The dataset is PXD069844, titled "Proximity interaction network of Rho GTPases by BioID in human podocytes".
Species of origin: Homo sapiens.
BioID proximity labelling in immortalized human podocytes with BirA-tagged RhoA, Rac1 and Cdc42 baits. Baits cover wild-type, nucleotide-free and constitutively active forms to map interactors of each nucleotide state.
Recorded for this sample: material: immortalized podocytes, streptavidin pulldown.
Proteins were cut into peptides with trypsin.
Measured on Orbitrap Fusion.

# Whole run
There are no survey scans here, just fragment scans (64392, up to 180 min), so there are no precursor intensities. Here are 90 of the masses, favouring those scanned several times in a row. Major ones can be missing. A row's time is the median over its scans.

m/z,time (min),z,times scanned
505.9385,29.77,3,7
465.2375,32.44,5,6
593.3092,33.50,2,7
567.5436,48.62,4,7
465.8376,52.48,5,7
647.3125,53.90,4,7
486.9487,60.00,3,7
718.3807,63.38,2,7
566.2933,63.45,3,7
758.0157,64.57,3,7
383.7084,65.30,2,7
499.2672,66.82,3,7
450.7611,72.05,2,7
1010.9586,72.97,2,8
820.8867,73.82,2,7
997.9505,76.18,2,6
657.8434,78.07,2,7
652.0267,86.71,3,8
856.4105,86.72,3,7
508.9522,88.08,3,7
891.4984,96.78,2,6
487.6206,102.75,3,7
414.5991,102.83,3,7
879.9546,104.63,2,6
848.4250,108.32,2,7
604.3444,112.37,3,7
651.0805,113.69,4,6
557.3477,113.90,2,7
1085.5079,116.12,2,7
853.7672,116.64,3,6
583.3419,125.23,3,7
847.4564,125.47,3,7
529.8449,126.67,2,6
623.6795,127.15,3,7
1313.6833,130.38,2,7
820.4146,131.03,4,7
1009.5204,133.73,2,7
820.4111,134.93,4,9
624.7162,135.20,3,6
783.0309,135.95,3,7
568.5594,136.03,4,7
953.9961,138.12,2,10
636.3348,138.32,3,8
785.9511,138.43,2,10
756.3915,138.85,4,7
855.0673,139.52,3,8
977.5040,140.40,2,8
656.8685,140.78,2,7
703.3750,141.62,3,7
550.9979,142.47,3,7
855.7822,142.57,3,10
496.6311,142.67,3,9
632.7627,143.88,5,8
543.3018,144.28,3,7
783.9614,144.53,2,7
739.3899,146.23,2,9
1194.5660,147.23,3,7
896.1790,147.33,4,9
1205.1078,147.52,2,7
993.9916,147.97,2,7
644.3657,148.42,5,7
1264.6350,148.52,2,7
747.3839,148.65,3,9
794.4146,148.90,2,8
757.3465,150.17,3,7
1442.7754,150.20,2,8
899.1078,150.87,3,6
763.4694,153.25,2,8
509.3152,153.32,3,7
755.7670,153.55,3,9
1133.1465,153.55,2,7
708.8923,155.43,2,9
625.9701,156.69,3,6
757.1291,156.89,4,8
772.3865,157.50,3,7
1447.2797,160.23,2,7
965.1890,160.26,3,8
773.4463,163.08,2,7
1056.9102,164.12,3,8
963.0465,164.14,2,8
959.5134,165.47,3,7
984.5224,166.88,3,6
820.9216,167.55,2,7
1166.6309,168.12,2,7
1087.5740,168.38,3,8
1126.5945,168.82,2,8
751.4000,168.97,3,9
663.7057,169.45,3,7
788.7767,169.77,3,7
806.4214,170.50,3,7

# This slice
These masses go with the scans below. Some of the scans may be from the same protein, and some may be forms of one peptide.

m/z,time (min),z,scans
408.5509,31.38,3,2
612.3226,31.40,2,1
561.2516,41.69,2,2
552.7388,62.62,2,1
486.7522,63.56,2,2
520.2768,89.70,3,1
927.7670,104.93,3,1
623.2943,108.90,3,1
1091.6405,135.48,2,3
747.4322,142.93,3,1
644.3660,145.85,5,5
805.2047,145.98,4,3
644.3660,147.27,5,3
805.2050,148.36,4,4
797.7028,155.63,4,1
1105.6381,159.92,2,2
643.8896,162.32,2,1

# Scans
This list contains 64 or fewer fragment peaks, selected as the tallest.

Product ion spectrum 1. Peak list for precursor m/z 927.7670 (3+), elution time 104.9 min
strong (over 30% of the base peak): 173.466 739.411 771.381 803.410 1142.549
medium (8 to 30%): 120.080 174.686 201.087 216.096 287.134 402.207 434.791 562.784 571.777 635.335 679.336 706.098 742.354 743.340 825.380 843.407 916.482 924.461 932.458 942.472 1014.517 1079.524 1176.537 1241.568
Matched peaks:
803.41 → y7
402.21 → y7(2+)
932.46 → y8 +E
1079.52 → y9 +F
742.35 → b6
843.41 → b7 +T
942.47 → b8 +V
1142.55 → b10 +AE
571.78 → b10(2+)
771.38 → b14(2+)
739.41 → y7-CH4SO
1176.54 → y10-CH4SO
825.38 → b7-H2O
924.46 → b8-H2O
201.09 → AE internal
287.13 → TNA internal
120.08 → immonium F
Sequences that fit:
* AYHEQLTVAEITNAC(cm)FEPANQM(ox)VK (90%)
From: Tubulin alpha-1C chain (TUBA1C, Q9BQE3)

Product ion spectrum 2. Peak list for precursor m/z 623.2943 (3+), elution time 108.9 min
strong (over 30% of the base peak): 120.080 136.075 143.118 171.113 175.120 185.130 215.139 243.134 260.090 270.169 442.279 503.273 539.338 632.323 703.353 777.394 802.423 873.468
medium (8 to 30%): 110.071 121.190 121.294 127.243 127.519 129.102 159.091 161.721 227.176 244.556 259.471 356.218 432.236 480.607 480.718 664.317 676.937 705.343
Matched peaks:
175.12 → y1 +R
432.24 → y3 +WA
503.27 → y4 +A
703.35 → y6 +AE
802.42 → y7 +V
171.11 → b2 +AV
143.12 → a2
159.09 → immonium W
Sequences that fit:
* AVC(cm)M(ox)LSNTTAVAEAWAR (99%)
From: Tubulin alpha-1C chain (TUBA1C, Q9BQE3)

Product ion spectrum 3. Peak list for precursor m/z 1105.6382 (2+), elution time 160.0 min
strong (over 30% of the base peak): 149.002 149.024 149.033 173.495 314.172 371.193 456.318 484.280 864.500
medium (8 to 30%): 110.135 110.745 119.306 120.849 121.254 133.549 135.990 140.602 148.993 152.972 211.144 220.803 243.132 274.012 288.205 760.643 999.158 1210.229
Matched peaks:
456.32 → y4
243.13 → b2 +(fo)-TL
314.17 → b3 +A
371.19 → b4 +G
484.28 → b5 +L
Sequences that fit:
* (fo)-TLAGLPLLVAYKEDEIPVLK (40%)
From: Eukaryotic translation initiation factor 5B (EIF5B, O60841), if the peptide is right

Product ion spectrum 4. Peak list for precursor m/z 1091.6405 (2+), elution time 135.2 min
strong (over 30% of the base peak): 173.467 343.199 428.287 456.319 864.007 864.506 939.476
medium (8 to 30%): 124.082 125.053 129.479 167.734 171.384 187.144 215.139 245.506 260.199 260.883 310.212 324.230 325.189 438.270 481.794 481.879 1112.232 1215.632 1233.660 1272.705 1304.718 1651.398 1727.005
Matched peaks:
260.20 → y2 +LK
456.32 → y4 +PV
1233.66 → y10
1304.72 → y11 +A
1727.01 → y15
864.01 → y15(2+)
215.14 → b2 +TL
343.20 → b4 +AG
325.19 → b4-H2O
438.27 → b5-H2O
187.14 → a2
310.21 → IPV internal
324.23 → LPL internal
864.51 → y15(2+)+i
Sequences that fit:
* TLAGLPLLVAYKEDEIPVLK (90%)
From: Eukaryotic translation initiation factor 5B (EIF5B, O60841)

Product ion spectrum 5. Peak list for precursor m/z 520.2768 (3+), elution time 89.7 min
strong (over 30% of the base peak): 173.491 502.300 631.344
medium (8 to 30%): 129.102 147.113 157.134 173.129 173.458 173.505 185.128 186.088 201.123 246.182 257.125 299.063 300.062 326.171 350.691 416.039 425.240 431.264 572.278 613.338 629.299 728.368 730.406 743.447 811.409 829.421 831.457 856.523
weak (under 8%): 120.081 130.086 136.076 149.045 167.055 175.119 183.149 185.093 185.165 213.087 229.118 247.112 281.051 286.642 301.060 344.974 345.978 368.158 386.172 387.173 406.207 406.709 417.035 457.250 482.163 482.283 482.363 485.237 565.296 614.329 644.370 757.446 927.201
Matched peaks:
147.11 → y1 +K
246.18 → y2 +V
431.26 → y4 +GQ
502.30 → y5 +A
631.34 → y6 +E
730.41 → y7 +V
831.46 → y8 +T
213.09 → b2 +DP
326.17 → b3 +I
425.24 → b4 +V
572.28 → b5 +M(ox)
629.30 → b6 +G
728.37 → b7 +V
829.42 → b8 +T
129.10 → y1-H2O
130.09 → y1-NH3
613.34 → y6-H2O
457.25 → y9-NH3(2+)
565.30 → b6-CH4SO
811.41 → b8-H2O
185.09 → a2
257.13 → AGQ internal
Sequences that fit:
* DPIVM(ox)GVTVEAGQVK (99%)
From: Eukaryotic translation initiation factor 5B (EIF5B, O60841)

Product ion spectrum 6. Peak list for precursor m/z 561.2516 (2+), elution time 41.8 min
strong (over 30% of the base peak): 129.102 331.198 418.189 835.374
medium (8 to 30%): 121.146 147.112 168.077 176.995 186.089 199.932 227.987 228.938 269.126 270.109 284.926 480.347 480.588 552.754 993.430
Matched peaks:
147.11 → y1 +K
331.20 → y3 +PS
835.37 → y7
418.19 → y7(2+)
993.43 → y9 +GT
186.09 → b2 +QG
129.10 → y1-H2O
168.08 → b2-H2O
269.13 → b3-H2O
270.11 → b3-NH3
Sequences that fit:
* QGTPM(ox)C(cm)VPSK (99%)
From: Eukaryotic translation initiation factor 5B (EIF5B, O60841)

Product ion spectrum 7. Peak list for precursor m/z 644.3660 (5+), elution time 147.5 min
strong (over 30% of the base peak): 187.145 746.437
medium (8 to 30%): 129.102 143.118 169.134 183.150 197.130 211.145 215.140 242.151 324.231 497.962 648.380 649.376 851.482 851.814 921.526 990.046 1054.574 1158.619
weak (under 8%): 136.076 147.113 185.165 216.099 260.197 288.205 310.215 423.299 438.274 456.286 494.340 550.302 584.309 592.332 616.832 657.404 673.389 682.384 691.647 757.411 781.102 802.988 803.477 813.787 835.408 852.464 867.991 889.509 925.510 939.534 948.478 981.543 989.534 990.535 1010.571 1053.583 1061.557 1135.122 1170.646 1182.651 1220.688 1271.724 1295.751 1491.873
Matched peaks: none made
Sequences that fit: unidentified

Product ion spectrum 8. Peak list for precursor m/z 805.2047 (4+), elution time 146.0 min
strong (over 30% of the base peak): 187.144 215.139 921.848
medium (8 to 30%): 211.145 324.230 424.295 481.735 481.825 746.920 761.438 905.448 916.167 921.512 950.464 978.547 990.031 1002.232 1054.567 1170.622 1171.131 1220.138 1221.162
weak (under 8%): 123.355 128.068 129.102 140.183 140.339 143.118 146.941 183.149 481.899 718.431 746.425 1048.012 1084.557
Matched peaks:
746.43 → y12(2+)
1170.62 → y19(2+)
921.51 → y23(3+)
215.14 → b2 +TL
129.10 → y1-H2O
187.14 → a2
324.23 → LPL internal
746.92 → y12(2+)+i
921.85 → y23(3+)+i
1171.13 → y19(2+)+i
Sequences that fit:
* TLAGLPLLVAYKEDEIPVLK(cm)DELIHELK (30%)
From: Eukaryotic translation initiation factor 5B (EIF5B, O60841), if the peptide is right

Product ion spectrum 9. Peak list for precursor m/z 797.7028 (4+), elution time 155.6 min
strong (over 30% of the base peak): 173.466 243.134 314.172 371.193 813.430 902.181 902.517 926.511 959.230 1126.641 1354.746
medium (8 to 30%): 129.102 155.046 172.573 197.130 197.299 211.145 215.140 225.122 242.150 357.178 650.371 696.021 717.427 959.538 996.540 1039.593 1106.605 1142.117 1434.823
Matched peaks:
996.54 → y8
717.43 → y12(2+)
902.18 → y23(3+)
243.13 → b2 +(fo)-TL
314.17 → b3 +A
371.19 → b4 +G
926.51 → b17(2+)
129.10 → y1-H2O
225.12 → b2-H2O
215.14 → a2
242.15 → LAG internal
Sequences that fit:
* (fo)-TLAGLPLLVAYKEDEIPVLKDELIHELK (40%)
From: Eukaryotic translation initiation factor 5B (EIF5B, O60841), if the peptide is right

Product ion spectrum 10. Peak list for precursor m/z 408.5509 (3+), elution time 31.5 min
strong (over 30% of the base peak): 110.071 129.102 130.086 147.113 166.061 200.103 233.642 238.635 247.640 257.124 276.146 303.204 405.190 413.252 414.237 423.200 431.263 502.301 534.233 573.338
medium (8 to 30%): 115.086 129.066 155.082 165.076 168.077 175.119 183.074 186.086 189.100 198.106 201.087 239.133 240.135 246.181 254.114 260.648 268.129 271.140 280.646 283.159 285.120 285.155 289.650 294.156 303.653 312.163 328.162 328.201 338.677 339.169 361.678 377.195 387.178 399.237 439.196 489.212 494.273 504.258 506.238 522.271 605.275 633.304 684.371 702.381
Matched peaks:
147.11 → y1 +K
246.18 → y2 +V
303.20 → y3 +G
431.26 → y4 +Q
502.30 → y5 +A
573.34 → y6 +A
702.38 → y7 +E
166.06 → b1 +(fo)-H
294.16 → b2 +K
423.20 → b3 +E
522.27 → b4 +V
361.68 → b6(2+) +EA
129.10 → y1-H2O
130.09 → y1-NH3
413.25 → y4-H2O
414.24 → y4-NH3
684.37 → y7-H2O
276.15 → b2-H2O
405.19 → b3-H2O
504.26 → b4-H2O
633.30 → b5-H2O
494.27 → a4
186.09 → QG internal
200.10 → AQ internal
201.09 → EA internal
257.12 → AQG internal
271.14 → AAQ internal
285.16 → QGV internal
328.16 → AAQG internal
110.07 → immonium H
Sequences that fit:
* (fo)-HKEVEAAQGVK (90%)
From: Eukaryotic translation initiation factor 5B (EIF5B, O60841)

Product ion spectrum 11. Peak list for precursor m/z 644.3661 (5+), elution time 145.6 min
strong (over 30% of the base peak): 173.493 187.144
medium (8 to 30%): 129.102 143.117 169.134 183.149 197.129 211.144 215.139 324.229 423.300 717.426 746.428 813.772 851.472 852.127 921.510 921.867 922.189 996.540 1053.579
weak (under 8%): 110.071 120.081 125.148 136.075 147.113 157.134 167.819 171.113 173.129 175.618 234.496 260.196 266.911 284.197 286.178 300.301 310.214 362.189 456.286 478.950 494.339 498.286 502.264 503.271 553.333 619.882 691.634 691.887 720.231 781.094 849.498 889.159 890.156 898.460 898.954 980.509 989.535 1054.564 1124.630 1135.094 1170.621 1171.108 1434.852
Matched peaks:
147.11 → y1 +K
260.20 → y2 +L
996.54 → y8
1124.63 → y9 +K
717.43 → y12(2+) +PVL
1053.58 → y17(2+)
1135.09 → y18(2+) +Y
1170.62 → y19(2+) +A
813.77 → y20(3+) +V
851.47 → y21(3+) +L
889.16 → y22(3+) +L
921.51 → y23(3+) +P
215.14 → b2 +TL
286.18 → b3 +A
456.29 → b5 +GL
553.33 → b6 +P
129.10 → y1-H2O
197.13 → b2-H2O
187.14 → a2
143.12 → GL-CO internal
171.11 → GL internal
183.15 → LP-CO internal
211.14 → LP internal
284.20 → LVA internal
310.21 → IPV internal
324.23 → LPL internal
110.07 → immonium H
136.08 → immonium Y
Sequences that fit:
* TLAGLPLLVAYK(cm)EDEIPVLKDELIHELK (55%)
From: Eukaryotic translation initiation factor 5B (EIF5B, O60841), if the peptide is right

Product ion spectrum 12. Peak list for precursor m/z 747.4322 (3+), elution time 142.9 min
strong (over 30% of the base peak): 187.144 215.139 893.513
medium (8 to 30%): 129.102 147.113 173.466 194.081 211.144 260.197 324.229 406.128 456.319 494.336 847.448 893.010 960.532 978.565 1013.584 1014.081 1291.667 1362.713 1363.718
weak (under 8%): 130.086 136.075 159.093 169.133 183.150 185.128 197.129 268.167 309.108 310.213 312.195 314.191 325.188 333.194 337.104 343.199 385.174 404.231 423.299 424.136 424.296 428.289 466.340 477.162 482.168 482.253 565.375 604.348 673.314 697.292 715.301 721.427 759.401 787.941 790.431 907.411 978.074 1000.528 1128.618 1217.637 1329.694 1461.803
Matched peaks:
147.11 → y1 +K
260.20 → y2 +L
456.32 → y4 +PV
1128.62 → y9
1291.67 → y10 +Y
1362.71 → y11 +A
1461.80 → y12 +V
787.94 → y13(2+) +L
893.01 → y15(2+) +PL
978.07 → y17(2+) +GL
1013.58 → y18(2+) +A
215.14 → b2 +TL
343.20 → b4 +AG
129.10 → y1-H2O
130.09 → y1-NH3
197.13 → b2-H2O
268.17 → b3-H2O
325.19 → b4-H2O
187.14 → a2
183.15 → LP-CO internal
185.13 → LA internal
211.14 → LP internal
310.21 → IPV internal
324.23 → LPL internal
423.30 → PLLV internal
494.34 → PLLVA internal
136.08 → immonium Y
893.51 → y15(2+)+i
1014.08 → y18(2+)+i
1363.72 → y11+i
Sequences that fit:
* TLAGLPLLVAYK(cm)EDEIPVLK (30%)
From: Eukaryotic translation initiation factor 5B (EIF5B, O60841), if the peptide is right

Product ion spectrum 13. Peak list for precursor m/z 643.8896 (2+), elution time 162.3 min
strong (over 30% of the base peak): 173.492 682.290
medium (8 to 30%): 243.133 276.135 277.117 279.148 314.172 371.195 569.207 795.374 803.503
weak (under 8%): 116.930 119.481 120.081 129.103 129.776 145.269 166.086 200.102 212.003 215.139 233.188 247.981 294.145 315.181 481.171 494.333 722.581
Matched peaks:
803.50 → y7
243.13 → b2 +(fo)-TL
314.17 → b3 +A
371.20 → b4 +G
129.10 → y1-H2O
215.14 → a2
Sequences that fit:
* (fo)-TLAGLPLLVAYK (40%)
From: Eukaryotic translation initiation factor 5B (EIF5B, O60841), if the peptide is right

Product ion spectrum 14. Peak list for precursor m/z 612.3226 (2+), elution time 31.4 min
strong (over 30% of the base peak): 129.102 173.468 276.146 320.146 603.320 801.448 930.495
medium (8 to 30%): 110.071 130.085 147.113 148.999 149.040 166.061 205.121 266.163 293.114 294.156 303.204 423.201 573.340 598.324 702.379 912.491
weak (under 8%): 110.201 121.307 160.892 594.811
Same neutral mass as scan 10, in a different charge state and at about the same time. The peaks in common include scan 10's b1, b2, b3, y1, y3, y6 and y7.
Matched peaks:
147.11 → y1 +K
303.20 → y3 +GV
573.34 → y6 +AAQ
702.38 → y7 +E
801.45 → y8 +V
930.50 → y9 +E
166.06 → b1 +(fo)-H
294.16 → b2 +K
423.20 → b3 +E
129.10 → y1-H2O
130.09 → y1-NH3
912.49 → y9-H2O
276.15 → b2-H2O
266.16 → a2
603.32 → precursor-H2O(2+)
110.07 → immonium H
Sequences that fit:
* (fo)-HKEVEAAQGVK (90%)
From: Eukaryotic translation initiation factor 5B (EIF5B, O60841)

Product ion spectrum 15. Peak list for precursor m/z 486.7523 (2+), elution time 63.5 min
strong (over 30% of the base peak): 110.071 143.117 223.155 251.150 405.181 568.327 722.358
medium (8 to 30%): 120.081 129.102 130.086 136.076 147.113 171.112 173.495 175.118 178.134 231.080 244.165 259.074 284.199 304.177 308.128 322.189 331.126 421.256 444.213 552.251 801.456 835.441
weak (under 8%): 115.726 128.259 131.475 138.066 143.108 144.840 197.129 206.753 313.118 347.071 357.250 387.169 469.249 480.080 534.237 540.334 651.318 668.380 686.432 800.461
Matched peaks:
147.11 → y1 +K
308.13 → y2 +C(cm)
405.18 → y3 +P
552.25 → y4 +F
651.32 → y5 +V
722.36 → y6 +A
835.44 → y7 +I
251.15 → b2 +HI
322.19 → b3 +A
421.26 → b4 +V
568.33 → b5 +F
129.10 → y1-H2O
130.09 → y1-NH3
387.17 → y3-H2O
534.24 → y4-H2O
304.18 → b3-H2O
223.16 → a2
540.33 → a5
143.12 → AV-CO internal
171.11 → AV internal
231.08 → PC(cm)-CO internal
259.07 → PC(cm) internal
284.20 → IAV internal
110.07 → immonium H
120.08 → immonium F
Sequences that fit:
* HIAVFPC(cm)K (99%)
From: Eukaryotic translation initiation factor 5B (EIF5B, O60841)

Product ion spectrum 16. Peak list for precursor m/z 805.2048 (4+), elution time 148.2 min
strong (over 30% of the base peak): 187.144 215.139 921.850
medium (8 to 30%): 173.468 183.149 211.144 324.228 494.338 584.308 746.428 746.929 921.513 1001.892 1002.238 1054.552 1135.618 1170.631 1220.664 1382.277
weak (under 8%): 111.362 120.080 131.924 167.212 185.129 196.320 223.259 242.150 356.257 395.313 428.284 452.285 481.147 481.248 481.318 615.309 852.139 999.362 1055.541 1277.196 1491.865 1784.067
Matched peaks: none made
Sequences that fit: no peptide assigned

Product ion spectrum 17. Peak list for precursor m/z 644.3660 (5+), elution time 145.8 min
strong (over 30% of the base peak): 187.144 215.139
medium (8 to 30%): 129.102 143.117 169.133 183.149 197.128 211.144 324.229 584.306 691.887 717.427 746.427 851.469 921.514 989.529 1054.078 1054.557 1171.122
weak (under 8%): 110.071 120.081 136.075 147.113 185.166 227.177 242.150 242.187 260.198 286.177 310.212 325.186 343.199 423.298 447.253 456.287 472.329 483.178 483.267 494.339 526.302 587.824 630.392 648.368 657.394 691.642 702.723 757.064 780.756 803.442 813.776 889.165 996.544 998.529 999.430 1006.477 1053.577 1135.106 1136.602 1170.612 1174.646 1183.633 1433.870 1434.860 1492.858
Matched peaks: none made
Sequences that fit: no confident match

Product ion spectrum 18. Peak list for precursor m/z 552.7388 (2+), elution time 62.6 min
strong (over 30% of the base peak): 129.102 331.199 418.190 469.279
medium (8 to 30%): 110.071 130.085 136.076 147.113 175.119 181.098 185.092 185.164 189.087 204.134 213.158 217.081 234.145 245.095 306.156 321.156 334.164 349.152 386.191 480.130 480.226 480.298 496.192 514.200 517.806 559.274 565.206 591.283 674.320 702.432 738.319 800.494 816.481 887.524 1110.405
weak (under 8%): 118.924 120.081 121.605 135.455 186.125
Relative to scan 6, this peptide measures about 17.03 Da lighter. Recurring here: that scan's y1, y3 and y7(2+).
Matched peaks:
147.11 → y1 +K
234.15 → y2 +S
331.20 → y3 +P
591.28 → y5 +C(cm)V
738.32 → y6 +M(ox)
418.19 → y7(2+) +P
514.20 → b5
129.10 → y1-H2O
130.09 → y1-NH3
674.32 → y6-CH4SO
386.19 → y7-CH4SO(2+)
349.15 → b4-H2O
496.19 → b5-H2O
Sequences that fit:
* (pyro)-QGTPM(ox)C(cm)VPSK (99%)
From: Eukaryotic translation initiation factor 5B (EIF5B, O60841)

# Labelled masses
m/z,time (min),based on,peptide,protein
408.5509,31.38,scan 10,(fo)-HKEVEAAQGVK,EIF5B
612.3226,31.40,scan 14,(fo)-HKEVEAAQGVK,EIF5B
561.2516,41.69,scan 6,QGTPM(ox)C(cm)VPSK,EIF5B
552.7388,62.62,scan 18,(pyro)-QGTPM(ox)C(cm)VPSK,EIF5B
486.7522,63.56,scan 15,HIAVFPC(cm)K,EIF5B
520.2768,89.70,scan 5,DPIVM(ox)GVTVEAGQVK,EIF5B
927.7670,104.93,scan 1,AYHEQLTVAEITNAC(cm)FEPANQM(ox)VK,TUBA1C
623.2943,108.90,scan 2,AVC(cm)M(ox)LSNTTAVAEAWAR,TUBA1C
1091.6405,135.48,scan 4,TLAGLPLLVAYKEDEIPVLK,EIF5B
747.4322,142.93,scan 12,TLAGLPLLVAYK(cm)EDEIPVLK (only a guess),"EIF5B, if the peptide is right"
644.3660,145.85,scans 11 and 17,TLAGLPLLVAYK(cm)EDEIPVLKDELIHELK (uncertain),"EIF5B, if the peptide is right"
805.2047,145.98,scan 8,TLAGLPLLVAYKEDEIPVLK(cm)DELIHELK (only a guess),"EIF5B, if the peptide is right"
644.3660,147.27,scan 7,not assigned,-
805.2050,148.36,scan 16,not assigned,-
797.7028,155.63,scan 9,(fo)-TLAGLPLLVAYKEDEIPVLKDELIHELK (only a guess),"EIF5B, if the peptide is right"
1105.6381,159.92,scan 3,(fo)-TLAGLPLLVAYKEDEIPVLK (only a guess),"EIF5B, if the peptide is right"
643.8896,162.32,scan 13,(fo)-TLAGLPLLVAYK (only a guess),"EIF5B, if the peptide is right"

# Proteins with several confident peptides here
- Scans 1 and 2: 2 peptides of Tubulin alpha-1C chain (TUBA1C, Q9BQE3). These scans cover residues 281-304 and 374-390 of its 449 residues.
- Scans 4, 5, 6, 10, 14, 15 and 18: 5 peptides of Eukaryotic translation initiation factor 5B (EIF5B, O60841). These scans cover residues 922-932, 941-960, 1086-1093 and 1106-1130 of its 1220 residues. Scans 3, 8, 9, 11, 12 and 13 may belong here too.